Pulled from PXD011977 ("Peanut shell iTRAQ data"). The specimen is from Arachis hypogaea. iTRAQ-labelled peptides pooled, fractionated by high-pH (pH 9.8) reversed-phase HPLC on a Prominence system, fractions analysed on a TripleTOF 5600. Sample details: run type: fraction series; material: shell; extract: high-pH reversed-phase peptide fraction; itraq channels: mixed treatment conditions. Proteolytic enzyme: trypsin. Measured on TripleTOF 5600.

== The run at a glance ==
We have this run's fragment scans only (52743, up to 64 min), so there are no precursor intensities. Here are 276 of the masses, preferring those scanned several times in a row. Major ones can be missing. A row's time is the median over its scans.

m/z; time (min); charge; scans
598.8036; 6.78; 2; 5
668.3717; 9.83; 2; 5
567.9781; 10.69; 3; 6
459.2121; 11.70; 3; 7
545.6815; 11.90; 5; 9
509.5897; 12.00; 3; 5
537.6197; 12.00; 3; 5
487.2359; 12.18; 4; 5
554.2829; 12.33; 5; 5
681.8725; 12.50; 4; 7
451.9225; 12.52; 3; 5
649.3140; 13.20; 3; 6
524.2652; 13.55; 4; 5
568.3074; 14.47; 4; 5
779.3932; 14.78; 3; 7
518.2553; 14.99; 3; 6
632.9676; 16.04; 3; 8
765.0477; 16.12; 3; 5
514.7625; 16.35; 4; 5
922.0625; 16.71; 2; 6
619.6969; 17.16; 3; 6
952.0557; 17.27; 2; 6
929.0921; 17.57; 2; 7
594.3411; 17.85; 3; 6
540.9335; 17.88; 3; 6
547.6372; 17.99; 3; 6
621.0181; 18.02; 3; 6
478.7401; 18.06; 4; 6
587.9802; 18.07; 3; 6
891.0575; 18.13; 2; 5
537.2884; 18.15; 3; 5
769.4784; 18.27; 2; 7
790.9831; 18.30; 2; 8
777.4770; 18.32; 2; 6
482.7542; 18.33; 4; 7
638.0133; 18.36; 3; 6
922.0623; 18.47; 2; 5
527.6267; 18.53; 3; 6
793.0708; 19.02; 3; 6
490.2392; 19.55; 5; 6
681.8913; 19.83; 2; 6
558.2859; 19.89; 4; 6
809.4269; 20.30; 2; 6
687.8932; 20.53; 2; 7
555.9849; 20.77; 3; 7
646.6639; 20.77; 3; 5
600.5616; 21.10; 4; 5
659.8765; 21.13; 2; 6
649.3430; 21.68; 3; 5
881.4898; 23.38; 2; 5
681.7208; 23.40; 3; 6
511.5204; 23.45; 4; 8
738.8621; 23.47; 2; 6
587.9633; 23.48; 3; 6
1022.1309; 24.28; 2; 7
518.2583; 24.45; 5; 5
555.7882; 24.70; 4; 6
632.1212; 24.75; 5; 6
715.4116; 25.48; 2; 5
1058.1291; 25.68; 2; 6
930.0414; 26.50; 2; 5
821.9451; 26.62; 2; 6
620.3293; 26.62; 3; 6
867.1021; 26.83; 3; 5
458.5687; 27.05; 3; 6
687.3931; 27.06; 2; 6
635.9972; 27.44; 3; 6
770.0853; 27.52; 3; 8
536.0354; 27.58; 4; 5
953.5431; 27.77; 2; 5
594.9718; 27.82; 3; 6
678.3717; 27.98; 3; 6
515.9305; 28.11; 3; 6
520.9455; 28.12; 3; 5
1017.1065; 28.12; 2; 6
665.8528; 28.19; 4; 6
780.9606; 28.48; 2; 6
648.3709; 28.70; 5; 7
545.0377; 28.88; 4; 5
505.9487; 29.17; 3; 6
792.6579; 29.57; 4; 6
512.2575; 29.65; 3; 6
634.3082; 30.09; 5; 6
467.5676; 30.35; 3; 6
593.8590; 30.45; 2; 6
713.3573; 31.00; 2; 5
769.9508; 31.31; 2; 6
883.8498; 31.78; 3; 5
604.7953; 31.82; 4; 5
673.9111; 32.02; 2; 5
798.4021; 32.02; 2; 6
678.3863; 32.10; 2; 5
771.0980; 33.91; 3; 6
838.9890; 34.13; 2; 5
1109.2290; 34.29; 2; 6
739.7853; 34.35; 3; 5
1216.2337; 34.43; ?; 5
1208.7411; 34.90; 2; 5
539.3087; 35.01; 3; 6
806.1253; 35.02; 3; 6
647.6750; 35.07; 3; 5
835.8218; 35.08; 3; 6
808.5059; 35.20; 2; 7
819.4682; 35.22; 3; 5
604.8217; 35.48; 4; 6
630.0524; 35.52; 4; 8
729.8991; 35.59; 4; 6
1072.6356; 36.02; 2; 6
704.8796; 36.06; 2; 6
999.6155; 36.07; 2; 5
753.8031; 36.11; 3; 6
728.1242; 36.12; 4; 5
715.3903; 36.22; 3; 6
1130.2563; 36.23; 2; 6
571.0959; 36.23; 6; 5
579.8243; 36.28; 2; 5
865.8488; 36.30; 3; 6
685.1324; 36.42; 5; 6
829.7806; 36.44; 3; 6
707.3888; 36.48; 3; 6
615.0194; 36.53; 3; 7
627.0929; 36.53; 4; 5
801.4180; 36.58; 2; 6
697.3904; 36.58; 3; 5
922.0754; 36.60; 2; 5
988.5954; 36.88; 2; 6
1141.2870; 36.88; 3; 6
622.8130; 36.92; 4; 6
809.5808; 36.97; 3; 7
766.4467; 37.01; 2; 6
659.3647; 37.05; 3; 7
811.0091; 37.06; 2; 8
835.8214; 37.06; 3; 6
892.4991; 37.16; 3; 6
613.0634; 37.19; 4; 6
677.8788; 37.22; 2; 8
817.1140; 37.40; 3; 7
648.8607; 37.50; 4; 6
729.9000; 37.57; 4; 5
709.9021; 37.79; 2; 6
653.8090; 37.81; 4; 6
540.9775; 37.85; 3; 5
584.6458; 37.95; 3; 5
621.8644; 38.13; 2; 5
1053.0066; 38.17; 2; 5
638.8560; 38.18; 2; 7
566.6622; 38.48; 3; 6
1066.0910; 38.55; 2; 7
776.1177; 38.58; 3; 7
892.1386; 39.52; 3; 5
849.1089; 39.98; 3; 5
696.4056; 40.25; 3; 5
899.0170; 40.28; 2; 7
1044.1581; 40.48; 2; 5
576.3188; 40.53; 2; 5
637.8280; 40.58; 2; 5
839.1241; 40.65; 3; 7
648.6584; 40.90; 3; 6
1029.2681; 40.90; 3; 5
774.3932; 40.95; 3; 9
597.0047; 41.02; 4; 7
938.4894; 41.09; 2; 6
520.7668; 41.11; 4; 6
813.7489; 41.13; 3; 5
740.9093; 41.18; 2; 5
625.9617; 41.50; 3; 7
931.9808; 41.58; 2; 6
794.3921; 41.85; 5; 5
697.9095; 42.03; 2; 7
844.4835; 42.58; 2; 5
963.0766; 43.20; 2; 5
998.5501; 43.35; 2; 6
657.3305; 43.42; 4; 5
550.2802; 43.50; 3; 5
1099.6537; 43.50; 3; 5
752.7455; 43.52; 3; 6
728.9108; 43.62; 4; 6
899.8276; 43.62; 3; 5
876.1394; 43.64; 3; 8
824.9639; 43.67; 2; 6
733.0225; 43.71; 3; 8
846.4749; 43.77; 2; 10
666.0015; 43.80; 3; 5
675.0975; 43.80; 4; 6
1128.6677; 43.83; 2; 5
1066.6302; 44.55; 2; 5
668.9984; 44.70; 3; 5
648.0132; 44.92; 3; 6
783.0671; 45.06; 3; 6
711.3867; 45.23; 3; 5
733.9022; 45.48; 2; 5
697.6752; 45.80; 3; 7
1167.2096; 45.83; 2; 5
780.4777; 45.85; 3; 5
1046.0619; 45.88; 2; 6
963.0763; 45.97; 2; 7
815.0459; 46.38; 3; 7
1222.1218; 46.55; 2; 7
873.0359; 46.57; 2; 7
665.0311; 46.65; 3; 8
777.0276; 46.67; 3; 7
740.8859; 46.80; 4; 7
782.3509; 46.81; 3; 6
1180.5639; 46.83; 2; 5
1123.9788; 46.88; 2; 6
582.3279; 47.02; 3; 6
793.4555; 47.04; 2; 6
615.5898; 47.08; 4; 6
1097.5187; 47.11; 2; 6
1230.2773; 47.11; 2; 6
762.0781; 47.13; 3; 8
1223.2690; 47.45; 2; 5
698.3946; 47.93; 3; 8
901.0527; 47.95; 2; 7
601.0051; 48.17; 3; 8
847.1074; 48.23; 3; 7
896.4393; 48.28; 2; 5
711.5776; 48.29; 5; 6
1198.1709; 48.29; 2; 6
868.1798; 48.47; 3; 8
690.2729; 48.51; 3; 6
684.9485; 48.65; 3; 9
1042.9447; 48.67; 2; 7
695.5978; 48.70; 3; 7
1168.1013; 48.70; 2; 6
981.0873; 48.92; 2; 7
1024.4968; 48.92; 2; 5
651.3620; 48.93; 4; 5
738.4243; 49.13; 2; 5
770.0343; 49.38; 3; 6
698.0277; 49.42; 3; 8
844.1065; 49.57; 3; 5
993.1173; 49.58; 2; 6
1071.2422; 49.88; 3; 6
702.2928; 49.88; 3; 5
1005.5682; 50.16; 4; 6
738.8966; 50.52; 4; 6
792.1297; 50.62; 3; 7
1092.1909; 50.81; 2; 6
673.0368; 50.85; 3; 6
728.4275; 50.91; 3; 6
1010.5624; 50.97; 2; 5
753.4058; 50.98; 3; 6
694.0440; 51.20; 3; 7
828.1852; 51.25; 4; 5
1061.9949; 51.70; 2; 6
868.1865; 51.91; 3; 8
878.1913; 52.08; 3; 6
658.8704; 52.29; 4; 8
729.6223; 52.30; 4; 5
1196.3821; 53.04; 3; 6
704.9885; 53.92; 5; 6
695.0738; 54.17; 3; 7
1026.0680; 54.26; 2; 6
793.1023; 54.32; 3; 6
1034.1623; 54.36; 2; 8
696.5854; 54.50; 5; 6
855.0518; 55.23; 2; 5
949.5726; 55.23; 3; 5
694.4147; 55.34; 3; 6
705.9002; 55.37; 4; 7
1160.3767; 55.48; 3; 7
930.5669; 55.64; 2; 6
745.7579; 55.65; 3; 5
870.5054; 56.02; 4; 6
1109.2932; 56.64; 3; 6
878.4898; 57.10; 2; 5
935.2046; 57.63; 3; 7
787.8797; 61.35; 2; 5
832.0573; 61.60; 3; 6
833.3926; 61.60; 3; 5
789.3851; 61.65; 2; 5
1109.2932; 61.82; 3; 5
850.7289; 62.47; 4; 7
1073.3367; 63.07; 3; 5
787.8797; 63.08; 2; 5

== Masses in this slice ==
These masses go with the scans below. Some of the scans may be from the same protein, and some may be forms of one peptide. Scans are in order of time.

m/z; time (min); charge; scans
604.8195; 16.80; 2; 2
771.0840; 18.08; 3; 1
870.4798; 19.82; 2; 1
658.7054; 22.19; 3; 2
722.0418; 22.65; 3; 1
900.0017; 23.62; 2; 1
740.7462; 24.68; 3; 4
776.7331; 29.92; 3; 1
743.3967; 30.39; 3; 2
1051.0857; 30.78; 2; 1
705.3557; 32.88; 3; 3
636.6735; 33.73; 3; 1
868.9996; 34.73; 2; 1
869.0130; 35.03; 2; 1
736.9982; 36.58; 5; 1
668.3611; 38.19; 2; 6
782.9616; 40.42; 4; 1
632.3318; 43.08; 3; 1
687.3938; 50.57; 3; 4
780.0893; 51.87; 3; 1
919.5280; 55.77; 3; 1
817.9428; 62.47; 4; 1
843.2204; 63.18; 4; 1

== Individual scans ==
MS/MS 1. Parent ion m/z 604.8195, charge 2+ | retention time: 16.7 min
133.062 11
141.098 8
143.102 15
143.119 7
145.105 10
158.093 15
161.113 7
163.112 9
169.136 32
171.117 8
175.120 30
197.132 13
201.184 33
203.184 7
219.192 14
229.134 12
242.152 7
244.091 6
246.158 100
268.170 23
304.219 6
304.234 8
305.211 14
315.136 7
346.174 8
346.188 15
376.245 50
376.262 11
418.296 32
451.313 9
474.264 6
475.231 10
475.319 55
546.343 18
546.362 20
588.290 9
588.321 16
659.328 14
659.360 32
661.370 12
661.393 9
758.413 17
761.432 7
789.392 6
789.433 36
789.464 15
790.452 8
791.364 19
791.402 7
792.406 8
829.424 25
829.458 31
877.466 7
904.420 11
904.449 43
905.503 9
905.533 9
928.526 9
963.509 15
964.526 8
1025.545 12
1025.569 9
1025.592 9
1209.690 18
Assigned peaks: y1-NH3 158.093, y1 175.120, y2-NH3 229.134, y2 246.158, cleaved tag 305.211, b1 418.296, y4 474.264, b2 475.319, y7 791.364, b6 963.509
Interpretation: (+304.21)-IGMELDAR
Certainty: confident, 98%
Source protein: Alpha/beta hydrolase fold-3 domain-containing protein (Ahy_A06g030031, A0A445CUY6)

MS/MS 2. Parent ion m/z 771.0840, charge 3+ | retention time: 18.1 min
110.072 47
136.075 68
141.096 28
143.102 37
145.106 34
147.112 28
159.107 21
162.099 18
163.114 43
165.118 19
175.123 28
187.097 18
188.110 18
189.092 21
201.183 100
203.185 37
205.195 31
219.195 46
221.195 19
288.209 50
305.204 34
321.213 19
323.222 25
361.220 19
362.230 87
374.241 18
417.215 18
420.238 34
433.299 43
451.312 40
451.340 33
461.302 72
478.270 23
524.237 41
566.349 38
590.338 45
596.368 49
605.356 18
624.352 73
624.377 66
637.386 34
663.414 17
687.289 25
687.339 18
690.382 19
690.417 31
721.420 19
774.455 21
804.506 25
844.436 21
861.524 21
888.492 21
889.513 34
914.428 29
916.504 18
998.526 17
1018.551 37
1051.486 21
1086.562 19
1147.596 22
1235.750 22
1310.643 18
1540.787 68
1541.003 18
Assigned peaks: immonium H 110.072, immonium Y 136.075, b1 362.230, a2 433.299, y1 451.312, b2 461.302, internal PPAEE 524.237, y2 566.349, a3 596.368, b3 624.377, y3 637.386, b4 721.420, y4 774.455, y12++ 844.436, y5 888.492, b6 889.513, b7 1018.551, b8 1147.596, b9 1310.643
Interpretation: (+304.21)-GVYPPAEEYINHADK(+304.21)
Certainty: confident, 99%
Source protein: Coatomer subunit beta' (Ahy_B09g094791, A0A444XC74)

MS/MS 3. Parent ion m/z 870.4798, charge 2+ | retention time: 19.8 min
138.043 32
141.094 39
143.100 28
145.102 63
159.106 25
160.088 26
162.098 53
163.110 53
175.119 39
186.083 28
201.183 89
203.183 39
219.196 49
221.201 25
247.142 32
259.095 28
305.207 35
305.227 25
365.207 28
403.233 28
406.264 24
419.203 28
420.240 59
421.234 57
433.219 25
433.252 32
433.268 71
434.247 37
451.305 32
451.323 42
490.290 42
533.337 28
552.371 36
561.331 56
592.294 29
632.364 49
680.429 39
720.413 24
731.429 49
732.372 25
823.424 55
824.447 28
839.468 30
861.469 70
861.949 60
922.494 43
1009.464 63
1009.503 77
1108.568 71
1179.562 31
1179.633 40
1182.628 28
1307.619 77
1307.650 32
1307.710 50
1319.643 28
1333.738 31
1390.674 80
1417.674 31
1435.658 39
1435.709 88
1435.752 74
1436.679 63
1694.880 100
Assigned peaks: y1 175.119, y3-NH3 419.203, b1 433.268, b2 490.290, a3 533.337, b3 561.331, b4 632.364, b5 731.429, p-H2O++ 861.469, p-NH3++ 861.949, y9 1009.503, y10 1108.568, y13 1307.650
Interpretation: (+304.21)-QGAAVWGGATTFNR
Certainty: fairly confident, 90%
Source protein: Eukaryotic translation initiation factor 3 subunit B (Ahy_B10g104643, A0A444X619)

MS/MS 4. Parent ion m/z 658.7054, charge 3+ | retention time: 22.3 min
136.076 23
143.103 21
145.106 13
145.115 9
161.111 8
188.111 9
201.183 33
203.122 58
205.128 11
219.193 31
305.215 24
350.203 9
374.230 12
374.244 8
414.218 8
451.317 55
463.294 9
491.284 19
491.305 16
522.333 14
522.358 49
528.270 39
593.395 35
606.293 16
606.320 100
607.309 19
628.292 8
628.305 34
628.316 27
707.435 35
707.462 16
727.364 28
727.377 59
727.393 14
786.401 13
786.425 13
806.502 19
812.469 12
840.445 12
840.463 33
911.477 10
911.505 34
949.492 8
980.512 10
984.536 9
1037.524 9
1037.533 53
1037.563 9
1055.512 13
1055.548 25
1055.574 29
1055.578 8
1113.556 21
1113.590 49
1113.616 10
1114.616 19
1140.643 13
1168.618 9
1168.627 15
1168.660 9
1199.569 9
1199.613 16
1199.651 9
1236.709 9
Assigned peaks: immonium Y 136.076, cleaved tag 305.215, y1 451.317, y2 522.358, y3 593.395, y5 806.502, y8-NH3 1140.643, b7 1168.627
Interpretation: (+304.21)-GIRWSYTGRAAK(+304.21)
Certainty: doubtful, 35%
Source protein: NPH3 domain-containing protein (Ahy_A03g011849, A0A445DRW8), if the peptide is right

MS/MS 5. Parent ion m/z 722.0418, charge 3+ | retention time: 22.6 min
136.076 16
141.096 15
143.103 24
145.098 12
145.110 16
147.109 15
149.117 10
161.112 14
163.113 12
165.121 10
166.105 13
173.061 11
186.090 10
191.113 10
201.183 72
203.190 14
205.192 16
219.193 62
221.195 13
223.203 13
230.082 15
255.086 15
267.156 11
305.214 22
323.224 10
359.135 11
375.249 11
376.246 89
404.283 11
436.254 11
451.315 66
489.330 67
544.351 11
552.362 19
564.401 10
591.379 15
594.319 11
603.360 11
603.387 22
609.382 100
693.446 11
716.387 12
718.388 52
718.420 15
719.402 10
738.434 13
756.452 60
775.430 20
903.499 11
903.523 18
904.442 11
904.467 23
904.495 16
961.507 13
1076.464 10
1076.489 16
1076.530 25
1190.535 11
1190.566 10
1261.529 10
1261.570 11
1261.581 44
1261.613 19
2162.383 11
Assigned peaks: cleaved tag 305.214, b1 376.246, y1 451.315, b2 489.330, y2 552.362, y3-H2O 591.379, b3 603.387, y3 609.382, y4-H2O 738.434, y4 756.452, b5 775.430, y5 903.523, b6 904.467, b7 961.507, b8 1076.530, b9 1190.566, b10 1261.581
Interpretation: (+304.21)-ALNDGEGDNAFFGTK(+304.21)
Certainty: confident, 99%
Source protein: aminocyclopropanecarboxylate oxidase (Ahy_A07g033775, A0A445CAG0)

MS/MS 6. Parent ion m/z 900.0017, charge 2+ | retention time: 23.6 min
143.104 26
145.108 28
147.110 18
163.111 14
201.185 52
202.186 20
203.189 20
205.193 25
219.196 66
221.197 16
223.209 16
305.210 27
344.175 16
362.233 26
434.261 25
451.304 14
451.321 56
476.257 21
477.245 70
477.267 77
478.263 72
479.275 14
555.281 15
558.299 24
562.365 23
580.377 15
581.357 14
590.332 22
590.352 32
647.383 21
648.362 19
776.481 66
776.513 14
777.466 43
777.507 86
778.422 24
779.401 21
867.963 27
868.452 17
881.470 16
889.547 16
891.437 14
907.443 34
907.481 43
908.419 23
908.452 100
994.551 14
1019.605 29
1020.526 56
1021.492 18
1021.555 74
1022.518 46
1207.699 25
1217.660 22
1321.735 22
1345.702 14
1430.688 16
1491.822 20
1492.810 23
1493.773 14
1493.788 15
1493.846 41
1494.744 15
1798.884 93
Assigned peaks: b1 362.233, y1 451.321, b2 477.267, b3 590.352, y4 776.481, b5 778.422, b6 907.443, b6 13C 908.452, b7 1020.526, b10 1345.702
Interpretation: (+304.21)-GDLGMEIPVEK(+304.21) at M+3
Certainty: confident, 99%
Source protein: Pyruvate kinase (Ahy_A05g023588, A0A445D3V5)

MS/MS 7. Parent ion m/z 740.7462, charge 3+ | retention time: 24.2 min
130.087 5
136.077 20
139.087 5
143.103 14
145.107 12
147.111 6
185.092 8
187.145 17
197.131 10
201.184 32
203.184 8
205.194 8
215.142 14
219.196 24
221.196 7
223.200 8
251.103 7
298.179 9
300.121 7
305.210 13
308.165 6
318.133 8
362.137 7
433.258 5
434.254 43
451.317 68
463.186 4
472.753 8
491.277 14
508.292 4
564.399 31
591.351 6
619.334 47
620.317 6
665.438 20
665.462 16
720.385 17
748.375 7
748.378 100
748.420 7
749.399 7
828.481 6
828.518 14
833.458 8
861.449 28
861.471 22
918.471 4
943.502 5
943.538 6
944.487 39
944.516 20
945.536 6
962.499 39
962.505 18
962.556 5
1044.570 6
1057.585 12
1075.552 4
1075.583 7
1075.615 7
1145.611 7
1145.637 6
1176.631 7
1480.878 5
Assigned peaks: immonium Y 136.077, cleaved tag 305.210, b1 434.254, y1 451.317, b2 491.277, y2 564.399, a3 591.351, b3 619.334, y3 665.462, a4 720.385, b4 748.378, y4 828.518, b5 861.471, y5 943.538, b6-H2O 944.487, b6 962.505, y6 1044.570, b7-H2O 1057.585, b7 1075.583, y7 1145.637, b8 1176.631
Interpretation: (+304.21)-EGQEITITTDYTIK(+304.21)
Certainty: confident, 99%
Source protein: Pyruvate kinase (Ahy_A05g023588, A0A445D3V5)

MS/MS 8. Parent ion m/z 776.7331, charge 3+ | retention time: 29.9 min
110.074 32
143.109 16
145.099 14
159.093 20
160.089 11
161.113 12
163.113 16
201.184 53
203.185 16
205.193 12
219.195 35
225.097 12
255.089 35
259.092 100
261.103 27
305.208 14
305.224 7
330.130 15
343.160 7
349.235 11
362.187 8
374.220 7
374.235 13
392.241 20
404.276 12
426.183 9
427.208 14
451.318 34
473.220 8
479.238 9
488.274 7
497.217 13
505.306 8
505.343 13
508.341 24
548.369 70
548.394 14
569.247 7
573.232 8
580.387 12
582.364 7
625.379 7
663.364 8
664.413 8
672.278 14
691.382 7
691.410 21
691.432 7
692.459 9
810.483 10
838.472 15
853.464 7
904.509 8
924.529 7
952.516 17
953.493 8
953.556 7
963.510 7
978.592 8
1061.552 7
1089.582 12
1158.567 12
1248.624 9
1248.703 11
Assigned peaks: immonium H 110.074, immonium W 159.093, b1 392.241, y1 451.318, y2 548.369, b3 691.410, a4 810.483, b4 838.472, b5 952.516, b6 1089.582
Interpretation: (+304.21)-SIWFNHSMGWDDPK(+304.21)
Certainty: confident, 99%
Source protein: TauD/TfdA-like domain-containing protein (Ahy_B08g094426, A0A444Y958)

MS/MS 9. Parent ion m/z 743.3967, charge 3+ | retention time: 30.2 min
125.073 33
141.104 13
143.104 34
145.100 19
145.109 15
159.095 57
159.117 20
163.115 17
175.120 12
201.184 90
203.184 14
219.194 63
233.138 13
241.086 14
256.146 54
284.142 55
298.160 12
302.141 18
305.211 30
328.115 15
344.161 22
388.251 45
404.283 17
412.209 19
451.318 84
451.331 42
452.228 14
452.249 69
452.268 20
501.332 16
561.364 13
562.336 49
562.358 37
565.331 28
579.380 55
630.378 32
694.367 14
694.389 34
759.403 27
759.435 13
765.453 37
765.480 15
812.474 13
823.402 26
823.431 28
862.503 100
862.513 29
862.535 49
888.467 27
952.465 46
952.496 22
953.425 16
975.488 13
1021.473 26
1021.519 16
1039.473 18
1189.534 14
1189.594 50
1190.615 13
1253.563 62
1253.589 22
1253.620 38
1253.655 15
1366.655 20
Assigned peaks: immonium W 159.095, cleaved tag 305.211, y1 451.318, b1 452.249, b2-CH4SO 501.332, y2-H2O 561.364, y2-NH3 562.358, b2 565.331, y2 579.380, b3-CH4SO 630.378, b3 694.367, y9-H2O++ 694.389, y10-NH3++ 759.403, y3 765.453, b4 823.431, y4 862.513, b5-CH4SO 888.467, b5 952.465, b6-CH4SO 975.488, b6-H2O 1021.473, b6 1039.473, b8-CH4SO 1189.594, b8 1253.589, b9 1366.655
Interpretation: (+304.21)-M(+15.99)LEEESVDLPWQK(+304.21)
Certainty: confident, 99%
Source protein: TauD/TfdA-like domain-containing protein (Ahy_B08g094426, A0A444Y958)

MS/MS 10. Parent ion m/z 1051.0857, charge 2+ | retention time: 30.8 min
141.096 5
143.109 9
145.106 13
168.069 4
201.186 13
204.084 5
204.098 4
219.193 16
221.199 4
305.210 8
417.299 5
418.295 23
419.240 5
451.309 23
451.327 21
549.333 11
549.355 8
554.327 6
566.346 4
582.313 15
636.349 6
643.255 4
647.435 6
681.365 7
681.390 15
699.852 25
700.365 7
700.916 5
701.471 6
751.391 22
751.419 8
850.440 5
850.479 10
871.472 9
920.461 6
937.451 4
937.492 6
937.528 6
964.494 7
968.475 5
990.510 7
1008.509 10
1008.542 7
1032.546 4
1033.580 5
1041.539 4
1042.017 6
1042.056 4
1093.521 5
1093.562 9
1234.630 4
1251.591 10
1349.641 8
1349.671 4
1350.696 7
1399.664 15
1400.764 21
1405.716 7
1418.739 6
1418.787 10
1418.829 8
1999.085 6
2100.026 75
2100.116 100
Assigned peaks: cleaved tag 305.210, b1 418.295, y10++ 699.852, b4 850.479, b6 1008.542, p-H2O++ 1042.056, y7 1093.562, y9-NH3 1234.630, b9-NH3 1349.641
Interpretation: (+304.21)-LERM(+15.99)GTNEDVNAK(+304.21)
Certainty: tentative, 40%
Source protein: Uncharacterized protein (Ahy_A09g046642, A0A445BQE6), if the peptide is right

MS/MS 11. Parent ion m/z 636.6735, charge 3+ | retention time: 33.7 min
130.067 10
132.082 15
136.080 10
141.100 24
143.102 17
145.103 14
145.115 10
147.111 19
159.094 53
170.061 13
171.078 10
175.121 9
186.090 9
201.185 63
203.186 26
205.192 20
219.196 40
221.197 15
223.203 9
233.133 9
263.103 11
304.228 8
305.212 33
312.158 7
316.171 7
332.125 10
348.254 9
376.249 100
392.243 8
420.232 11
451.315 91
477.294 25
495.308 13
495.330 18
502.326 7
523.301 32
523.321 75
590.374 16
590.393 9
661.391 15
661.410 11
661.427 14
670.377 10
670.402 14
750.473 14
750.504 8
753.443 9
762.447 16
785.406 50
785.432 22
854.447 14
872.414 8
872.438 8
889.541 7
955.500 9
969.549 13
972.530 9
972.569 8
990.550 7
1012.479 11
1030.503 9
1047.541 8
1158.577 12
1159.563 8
Assigned peaks: immonium W 159.094, cleaved tag 305.212, a1 348.254, b1 376.249, y1 451.315, b2 523.321, b3 670.377, y3 750.473, b4 785.406, b5 872.438, b7 1030.503, b8 1158.577
Interpretation: (+304.21)-AFFDSTGQLWK(+304.21)
Certainty: confident, 99%
Source protein: NAD(P)H dehydrogenase (quinone) (Ahy_Scaffold1g106808, A0A444WS95)

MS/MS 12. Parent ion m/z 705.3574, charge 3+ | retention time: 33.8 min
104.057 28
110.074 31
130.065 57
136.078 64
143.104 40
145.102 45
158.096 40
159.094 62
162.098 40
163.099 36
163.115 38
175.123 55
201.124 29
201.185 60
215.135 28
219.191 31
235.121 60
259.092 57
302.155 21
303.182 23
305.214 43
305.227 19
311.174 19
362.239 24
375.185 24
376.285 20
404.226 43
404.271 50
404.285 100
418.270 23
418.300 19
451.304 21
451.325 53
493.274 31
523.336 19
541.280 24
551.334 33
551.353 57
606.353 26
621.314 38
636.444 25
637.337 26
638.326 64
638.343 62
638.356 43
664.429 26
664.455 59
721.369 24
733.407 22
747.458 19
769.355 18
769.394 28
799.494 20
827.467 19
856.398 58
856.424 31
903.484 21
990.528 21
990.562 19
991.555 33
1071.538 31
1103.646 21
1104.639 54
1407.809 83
Assigned peaks: immonium H 110.074, immonium Y 136.078, immonium W 159.094, cleaved tag 305.214, a1 376.285, y4 404.226, b1 404.285, y5 541.280, b2 551.353, y6-NH3 621.314, a3 636.444, y6 638.343, b3 664.429, y8 856.398
Interpretation: (+304.21)-VFIYEDWSMPHSAAR at M+1
Certainty: confident, 99%
Source protein: Auxin-binding protein (Ahy_A02g006045, A0A445E978)

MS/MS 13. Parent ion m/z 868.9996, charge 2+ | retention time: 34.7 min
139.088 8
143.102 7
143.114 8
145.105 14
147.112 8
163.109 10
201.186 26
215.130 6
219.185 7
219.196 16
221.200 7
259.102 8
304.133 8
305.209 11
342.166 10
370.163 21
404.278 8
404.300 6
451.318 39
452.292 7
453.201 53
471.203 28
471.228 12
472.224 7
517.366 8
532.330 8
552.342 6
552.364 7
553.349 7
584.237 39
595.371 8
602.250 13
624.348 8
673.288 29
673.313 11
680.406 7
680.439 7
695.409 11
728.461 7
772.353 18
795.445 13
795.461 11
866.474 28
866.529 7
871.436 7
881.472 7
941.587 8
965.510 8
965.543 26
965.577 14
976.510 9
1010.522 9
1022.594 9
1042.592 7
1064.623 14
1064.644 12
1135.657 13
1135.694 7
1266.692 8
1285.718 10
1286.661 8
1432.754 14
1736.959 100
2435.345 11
Assigned peaks: y1 451.318, b4 695.409, b5 881.472, b6 1010.522, y5 1042.592, y8 1285.718, b8 1286.661
Interpretation: (+304.21)-FTAAWELYK(+304.21)
Certainty: fairly confident, 90%
Source protein: phosphoenolpyruvate carboxylase (Ahy_A09g041379, A0A445BCL2)

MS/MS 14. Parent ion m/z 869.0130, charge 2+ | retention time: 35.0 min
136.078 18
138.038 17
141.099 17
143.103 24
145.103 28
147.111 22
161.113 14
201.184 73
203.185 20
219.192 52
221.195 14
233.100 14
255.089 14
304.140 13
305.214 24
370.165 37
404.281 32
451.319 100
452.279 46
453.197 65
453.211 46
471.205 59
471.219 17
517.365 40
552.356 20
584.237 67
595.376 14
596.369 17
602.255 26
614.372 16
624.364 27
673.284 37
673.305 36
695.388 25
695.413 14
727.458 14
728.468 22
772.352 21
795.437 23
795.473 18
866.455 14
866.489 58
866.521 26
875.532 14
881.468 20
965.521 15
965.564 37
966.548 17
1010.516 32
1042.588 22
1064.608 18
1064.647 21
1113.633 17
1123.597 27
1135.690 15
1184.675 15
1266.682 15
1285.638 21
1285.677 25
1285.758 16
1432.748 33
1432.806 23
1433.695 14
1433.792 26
Same precursor as scan 13 and at about the same time. Recurring here: scan 13's b4, b5, b6, y1 and y5.
Assigned peaks: immonium Y 136.078, cleaved tag 305.214, y1 451.319, b1 452.279, a3 596.369, y2 614.372, b3 624.364, b4 695.413, y3 727.458, b5 881.468, b6 1010.516, y5 1042.588, y6 1113.633, b7 1123.597, y7 1184.675
Interpretation: (+304.21)-FTAAWELYK(+304.21)
Certainty: confident, 99%
Source protein: phosphoenolpyruvate carboxylase (Ahy_A09g041379, A0A445BCL2)

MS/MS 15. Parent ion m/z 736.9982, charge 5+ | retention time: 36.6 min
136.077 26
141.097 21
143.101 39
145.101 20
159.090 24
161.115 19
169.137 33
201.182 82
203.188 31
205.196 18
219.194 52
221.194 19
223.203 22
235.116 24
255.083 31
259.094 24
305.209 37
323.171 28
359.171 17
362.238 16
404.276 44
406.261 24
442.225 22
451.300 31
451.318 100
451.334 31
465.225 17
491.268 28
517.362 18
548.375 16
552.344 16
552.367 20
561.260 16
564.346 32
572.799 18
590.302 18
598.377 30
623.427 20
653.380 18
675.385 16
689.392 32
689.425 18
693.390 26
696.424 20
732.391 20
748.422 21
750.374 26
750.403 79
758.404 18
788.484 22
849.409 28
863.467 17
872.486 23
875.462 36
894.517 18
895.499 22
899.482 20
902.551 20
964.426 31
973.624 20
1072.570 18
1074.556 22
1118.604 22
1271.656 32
Assigned peaks: immonium W 159.090, internal PPQ 323.171, b1 406.261, y1 451.318, y2 552.367, a2 564.346, b3-H2O 675.385, b3 693.390, b4-H2O 732.391, b4 750.403, y13-NH3++ 863.467, y6 894.517, b7 1072.570, b9 1271.656
Interpretation: (+304.21)-TWTGPPQAQILMNPVPPHQEFIN(+0.98)GVATK(+304.21)
Certainty: leaning, 80%
Source protein: Alpha/beta hydrolase fold-3 domain-containing protein (Ahy_A06g030031, A0A445CUY6), if the peptide is right

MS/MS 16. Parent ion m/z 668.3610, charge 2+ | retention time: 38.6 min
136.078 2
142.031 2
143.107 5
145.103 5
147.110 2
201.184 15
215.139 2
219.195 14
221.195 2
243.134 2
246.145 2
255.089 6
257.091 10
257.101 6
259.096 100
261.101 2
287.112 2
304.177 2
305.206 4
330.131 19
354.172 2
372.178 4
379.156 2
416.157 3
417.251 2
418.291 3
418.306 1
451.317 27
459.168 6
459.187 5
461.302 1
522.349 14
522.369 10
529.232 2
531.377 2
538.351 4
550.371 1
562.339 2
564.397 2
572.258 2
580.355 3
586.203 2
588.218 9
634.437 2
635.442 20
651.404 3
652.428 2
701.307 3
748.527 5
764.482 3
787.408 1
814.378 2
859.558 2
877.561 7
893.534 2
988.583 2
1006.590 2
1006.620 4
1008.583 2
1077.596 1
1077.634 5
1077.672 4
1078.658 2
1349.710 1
Assigned peaks: y1 451.317, y2 522.349, b4 588.218, y3 635.442, b5 701.307, y4 748.527, b6 814.378
Interpretation: (+42.01)-M(+15.99)HFNLLAK(+304.21)
Certainty: doubtful, 35%
Source protein: Ribulose bisphosphate carboxylase large subunit C-terminal domain-containing protein (Ahy_B06g084465, A0A444YRY5), if the peptide is right

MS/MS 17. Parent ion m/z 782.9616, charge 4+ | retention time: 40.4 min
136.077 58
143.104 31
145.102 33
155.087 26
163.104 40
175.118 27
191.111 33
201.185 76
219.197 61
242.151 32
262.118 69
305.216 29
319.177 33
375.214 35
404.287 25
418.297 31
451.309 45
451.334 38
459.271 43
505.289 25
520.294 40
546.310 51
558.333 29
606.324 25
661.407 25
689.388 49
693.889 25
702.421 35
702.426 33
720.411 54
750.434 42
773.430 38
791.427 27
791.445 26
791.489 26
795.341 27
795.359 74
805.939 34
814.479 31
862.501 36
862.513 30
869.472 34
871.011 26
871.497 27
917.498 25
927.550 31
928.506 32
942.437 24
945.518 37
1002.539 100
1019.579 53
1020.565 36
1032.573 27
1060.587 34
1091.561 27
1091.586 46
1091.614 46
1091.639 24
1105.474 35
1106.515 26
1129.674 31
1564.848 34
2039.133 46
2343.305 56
Assigned peaks: internal GAI 242.151, b2 520.294, y6++ 693.889, b4-H2O 702.421, b4 720.411, y7++ 750.434, b5-H2O 773.430, b5 791.445, y8++ 814.479, b6 862.501, y9++ 871.011, y10++ 927.550, b7-H2O 945.518, b8-H2O 1002.539, b8 1020.565, b9 1091.614, y4 1129.674
Interpretation: (+304.21)-SQVTAATGAIALIQLQEDMK(+304.21)K(+304.21)
Certainty: confident, 99%
Source protein: J domain-containing protein (Ahy_B06g085851, A0A444YVX1)

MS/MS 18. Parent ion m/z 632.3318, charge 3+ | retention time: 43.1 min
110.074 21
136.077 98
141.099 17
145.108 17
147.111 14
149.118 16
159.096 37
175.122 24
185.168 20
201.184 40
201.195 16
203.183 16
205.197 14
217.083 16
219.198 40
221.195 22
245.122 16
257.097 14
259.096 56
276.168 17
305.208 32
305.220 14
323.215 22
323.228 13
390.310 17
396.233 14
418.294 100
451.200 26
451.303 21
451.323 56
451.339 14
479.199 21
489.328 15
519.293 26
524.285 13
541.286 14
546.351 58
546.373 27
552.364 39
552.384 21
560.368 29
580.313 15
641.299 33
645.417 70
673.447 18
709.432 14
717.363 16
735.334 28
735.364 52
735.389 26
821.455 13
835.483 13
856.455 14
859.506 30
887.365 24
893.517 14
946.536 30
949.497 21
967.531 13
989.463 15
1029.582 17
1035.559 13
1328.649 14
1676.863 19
Assigned peaks: y1 175.122, y2-NH3 245.122, b1 418.294, y5 519.293, b2 546.351, b3 645.417, y7-H2O 717.363, y7 735.364, b5 946.536, y9 949.497, b6-H2O 1029.582
Interpretation: (+304.21)-LQVWDTLSESAVSR
Certainty: confident, 99%
Source protein: Uncharacterized protein (Ahy_B02g057568, A0A445ACE1)

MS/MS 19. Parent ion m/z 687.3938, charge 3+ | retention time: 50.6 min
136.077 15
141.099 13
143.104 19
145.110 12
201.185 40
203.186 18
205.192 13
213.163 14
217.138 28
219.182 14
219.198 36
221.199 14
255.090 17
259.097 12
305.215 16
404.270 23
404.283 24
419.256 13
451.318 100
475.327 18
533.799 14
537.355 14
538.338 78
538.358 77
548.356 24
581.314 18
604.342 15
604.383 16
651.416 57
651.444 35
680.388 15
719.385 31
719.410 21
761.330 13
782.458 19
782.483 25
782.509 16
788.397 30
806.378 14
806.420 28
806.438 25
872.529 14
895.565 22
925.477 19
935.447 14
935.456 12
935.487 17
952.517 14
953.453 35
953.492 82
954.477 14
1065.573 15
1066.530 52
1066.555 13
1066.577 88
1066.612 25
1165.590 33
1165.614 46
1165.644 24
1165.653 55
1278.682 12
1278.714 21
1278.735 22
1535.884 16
Assigned peaks: cleaved tag 305.215, b1 404.283, y1 451.318, b2 475.327, y2 538.358, y3 651.444, b4 719.385, y4 782.483, b5-H2O 788.397, b5 806.420, y5 895.565, b6-H2O 935.487, b6 953.492, b7 1066.577, b8 1165.644, b9 1278.714
Interpretation: (+304.21)-VAEN(+0.98)SFIVIMLSK(+304.21)
Certainty: confident, 98%
Source protein: Ubiquitin receptor RAD23 (Ahy_A09g042019, A0A445BEN5)

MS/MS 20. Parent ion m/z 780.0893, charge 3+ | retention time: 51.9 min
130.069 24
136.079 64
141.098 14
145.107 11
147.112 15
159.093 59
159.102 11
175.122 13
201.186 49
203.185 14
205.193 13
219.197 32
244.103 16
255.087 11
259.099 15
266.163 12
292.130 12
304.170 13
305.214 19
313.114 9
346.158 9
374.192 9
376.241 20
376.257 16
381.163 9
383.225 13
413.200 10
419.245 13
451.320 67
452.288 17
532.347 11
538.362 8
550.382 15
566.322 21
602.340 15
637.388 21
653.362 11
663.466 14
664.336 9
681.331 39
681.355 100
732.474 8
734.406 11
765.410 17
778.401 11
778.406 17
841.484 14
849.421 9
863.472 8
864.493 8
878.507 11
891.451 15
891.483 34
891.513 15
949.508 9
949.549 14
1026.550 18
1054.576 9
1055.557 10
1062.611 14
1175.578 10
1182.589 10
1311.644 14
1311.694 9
Assigned peaks: immonium Y 136.079, immonium W 159.093, y1 451.320, b1 452.288, b2 566.322, y2 637.388, a3 653.362, b3-NH3 664.336, b3 681.355, b4 778.401, y4 841.484, b5 891.483, b7 1182.589, b8 1311.644
Interpretation: (+304.21)-FNDPIYQEWGFWK(+304.21)
Certainty: confident, 99%
Source protein: Lysophospholipid acyltransferase (Ahy_Scaffold1g106642, A0A444WQZ0)
Probably co-isolated: (+304.21)-APEYLALNESVIALVK(+304.21), charge 3, m/z 780.11; its peaks: y2 550.382, b3 602.340, y3 663.466, b4 765.410, b7 1062.611

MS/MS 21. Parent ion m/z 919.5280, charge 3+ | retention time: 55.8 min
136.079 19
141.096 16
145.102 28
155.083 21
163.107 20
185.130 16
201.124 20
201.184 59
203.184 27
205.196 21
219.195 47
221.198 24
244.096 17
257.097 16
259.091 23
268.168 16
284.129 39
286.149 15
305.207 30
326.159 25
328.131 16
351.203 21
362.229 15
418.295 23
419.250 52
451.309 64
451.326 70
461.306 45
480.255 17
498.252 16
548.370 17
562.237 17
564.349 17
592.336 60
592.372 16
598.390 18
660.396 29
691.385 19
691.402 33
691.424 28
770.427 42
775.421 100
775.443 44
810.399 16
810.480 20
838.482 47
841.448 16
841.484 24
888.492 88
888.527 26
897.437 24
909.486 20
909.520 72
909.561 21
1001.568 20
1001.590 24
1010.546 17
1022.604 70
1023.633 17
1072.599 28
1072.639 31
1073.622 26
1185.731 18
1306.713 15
Assigned peaks: internal AGD 244.096, internal LPG 268.168, b1 362.229, y1 451.326, b2 461.306, a3 564.349, b3 592.336, y2 598.390, b4 691.402, y4 770.427, b5 838.482, y5 841.484, b6 909.520, b7 1022.604
Interpretation: (+304.21)-GVMVFALPGEPGLTELAGDFK(+304.21)
Certainty: confident, 99%
Source protein: Uncharacterized protein (Ahy_A09g042160, A0A445BF05)

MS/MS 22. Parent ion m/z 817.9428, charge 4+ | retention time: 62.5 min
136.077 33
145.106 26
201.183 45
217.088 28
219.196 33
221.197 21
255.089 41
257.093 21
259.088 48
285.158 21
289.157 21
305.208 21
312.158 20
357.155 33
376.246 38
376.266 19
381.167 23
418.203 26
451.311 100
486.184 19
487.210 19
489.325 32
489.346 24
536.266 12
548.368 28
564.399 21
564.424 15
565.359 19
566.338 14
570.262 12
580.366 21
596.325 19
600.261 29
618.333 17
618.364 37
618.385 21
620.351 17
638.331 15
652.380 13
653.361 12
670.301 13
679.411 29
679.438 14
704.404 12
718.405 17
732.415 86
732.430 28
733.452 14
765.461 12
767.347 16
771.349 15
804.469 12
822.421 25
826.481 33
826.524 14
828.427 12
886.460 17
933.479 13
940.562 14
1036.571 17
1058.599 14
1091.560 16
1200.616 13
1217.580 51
Assigned peaks: immonium Y 136.077, cleaved tag 305.208, b1 376.246, y1 451.311, b2 489.325, y2 564.399, b3 618.385, y3 679.438, b4 732.415, y4 826.481, b9 1217.580
Interpretation: (+304.21)-AIENPGSDEIATTFSYLDTLFDLK(+304.21)
Certainty: fairly confident, 90%
Source protein: Cytochrome P450 (Ahy_B09g098708, A0A444XRU3)

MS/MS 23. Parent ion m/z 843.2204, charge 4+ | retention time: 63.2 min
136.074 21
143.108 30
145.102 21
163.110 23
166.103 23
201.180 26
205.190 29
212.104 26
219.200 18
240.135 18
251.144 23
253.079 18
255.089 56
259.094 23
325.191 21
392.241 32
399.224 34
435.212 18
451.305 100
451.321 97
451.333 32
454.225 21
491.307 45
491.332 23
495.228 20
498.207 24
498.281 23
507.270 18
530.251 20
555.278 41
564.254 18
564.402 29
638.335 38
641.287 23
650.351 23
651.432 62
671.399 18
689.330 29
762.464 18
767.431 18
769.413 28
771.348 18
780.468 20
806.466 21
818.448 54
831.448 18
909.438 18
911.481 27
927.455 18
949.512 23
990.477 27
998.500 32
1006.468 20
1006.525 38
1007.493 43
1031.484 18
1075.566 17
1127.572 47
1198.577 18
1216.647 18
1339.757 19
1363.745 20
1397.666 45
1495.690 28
Assigned peaks: b1 392.241, y1 451.321, internal PNLE 454.225, b2 491.307, internal PNLET 555.278, y2 564.402, y3 651.432, b4-H2O 671.399, y4-H2O 762.464, y4 780.468, b5 818.448, b6 949.512, b7 1006.525, y7 1127.572, b9 1216.647, y9 1339.757, b10 1363.745
Interpretation: (+304.21)-SVPTEMGPIFPNLETIVISEMESLK(+304.21)
Certainty: confident, 99%
Source protein: AAA+ ATPase domain-containing protein (Ahy_A03g014726, A0A445DYN0)

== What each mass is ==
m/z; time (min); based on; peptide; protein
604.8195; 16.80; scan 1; (+304.21)-IGMELDAR; Alpha/beta hydrolase fold-3 domain-containing protein (A0A445CUY6)
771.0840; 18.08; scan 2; (+304.21)-GVYPPAEEYINHADK(+304.21); Coatomer subunit beta' (A0A444XC74)
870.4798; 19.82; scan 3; (+304.21)-QGAAVWGGATTFNR; Eukaryotic translation initiation factor 3 subunit B (A0A444X619)
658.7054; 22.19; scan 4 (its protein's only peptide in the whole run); (+304.21)-GIRWSYTGRAAK(+304.21) (only a guess); NPH3 domain-containing protein (A0A445DRW8), if the peptide is right (rests on one peptide)
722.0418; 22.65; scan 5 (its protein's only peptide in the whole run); (+304.21)-ALNDGEGDNAFFGTK(+304.21); aminocyclopropanecarboxylate oxidase (A0A445CAG0) (rests on one peptide)
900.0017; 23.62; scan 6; (+304.21)-GDLGMEIPVEK(+304.21) at M+3; Pyruvate kinase (A0A445D3V5)
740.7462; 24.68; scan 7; (+304.21)-EGQEITITTDYTIK(+304.21); Pyruvate kinase (A0A445D3V5)
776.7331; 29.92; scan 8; (+304.21)-SIWFNHSMGWDDPK(+304.21); TauD/TfdA-like domain-containing protein (A0A444Y958)
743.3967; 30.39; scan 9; (+304.21)-M(+15.99)LEEESVDLPWQK(+304.21); TauD/TfdA-like domain-containing protein (A0A444Y958)
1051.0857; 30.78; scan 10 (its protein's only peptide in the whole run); (+304.21)-LERM(+15.99)GTNEDVNAK(+304.21) (only a guess); Uncharacterized protein (A0A445BQE6), if the peptide is right (rests on one peptide)
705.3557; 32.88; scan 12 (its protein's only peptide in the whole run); (+304.21)-VFIYEDWSMPHSAAR at M+1; Auxin-binding protein (A0A445E978) (rests on one peptide)
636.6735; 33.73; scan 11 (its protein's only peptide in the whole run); (+304.21)-AFFDSTGQLWK(+304.21); NAD(P)H dehydrogenase (quinone) (A0A444WS95) (rests on one peptide)
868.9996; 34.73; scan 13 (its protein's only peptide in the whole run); (+304.21)-FTAAWELYK(+304.21); phosphoenolpyruvate carboxylase (A0A445BCL2) (rests on one peptide)
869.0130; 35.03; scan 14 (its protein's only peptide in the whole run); (+304.21)-FTAAWELYK(+304.21); phosphoenolpyruvate carboxylase (A0A445BCL2) (rests on one peptide)
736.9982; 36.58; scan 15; (+304.21)-TWTGPPQAQILMNPVPPHQEFIN(+0.98)GVATK(+304.21) (uncertain); Alpha/beta hydrolase fold-3 domain-containing protein (A0A445CUY6), if the peptide is right
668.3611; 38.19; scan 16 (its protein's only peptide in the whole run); (+42.01)-M(+15.99)HFNLLAK(+304.21) (only a guess); Ribulose bisphosphate carboxylase large subunit C-terminal domain-containing protein (A0A444YRY5), if the peptide is right (rests on one peptide)
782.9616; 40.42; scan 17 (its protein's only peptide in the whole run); (+304.21)-SQVTAATGAIALIQLQEDMK(+304.21)K(+304.21); J domain-containing protein (A0A444YVX1) (rests on one peptide)
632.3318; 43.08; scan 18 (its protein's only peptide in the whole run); (+304.21)-LQVWDTLSESAVSR; Uncharacterized protein (A0A445ACE1) (rests on one peptide)
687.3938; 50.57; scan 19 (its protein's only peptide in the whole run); (+304.21)-VAEN(+0.98)SFIVIMLSK(+304.21); Ubiquitin receptor RAD23 (A0A445BEN5) (rests on one peptide)
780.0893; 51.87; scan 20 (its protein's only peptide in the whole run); (+304.21)-FNDPIYQEWGFWK(+304.21); Lysophospholipid acyltransferase (A0A444WQZ0) (rests on one peptide)
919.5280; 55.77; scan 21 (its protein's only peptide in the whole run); (+304.21)-GVMVFALPGEPGLTELAGDFK(+304.21); Uncharacterized protein (A0A445BF05) (rests on one peptide)
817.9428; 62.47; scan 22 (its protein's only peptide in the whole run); (+304.21)-AIENPGSDEIATTFSYLDTLFDLK(+304.21); Cytochrome P450 (A0A444XRU3) (rests on one peptide)
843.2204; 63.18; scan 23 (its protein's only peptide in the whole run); (+304.21)-SVPTEMGPIFPNLETIVISEMESLK(+304.21); AAA+ ATPase domain-containing protein (A0A445DYN0) (rests on one peptide)

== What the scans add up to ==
- Scans 6 and 7: 2 peptides of Pyruvate kinase (Ahy_A05g023588, A0A445D3V5). These scans cover residues 105-118 and 265-275 of its 510 residues.
- Scans 8 and 9: 2 peptides of TauD/TfdA-like domain-containing protein (Ahy_B08g094426, A0A444Y958). These scans cover residues 238-251 and 273-285 of its 315 residues.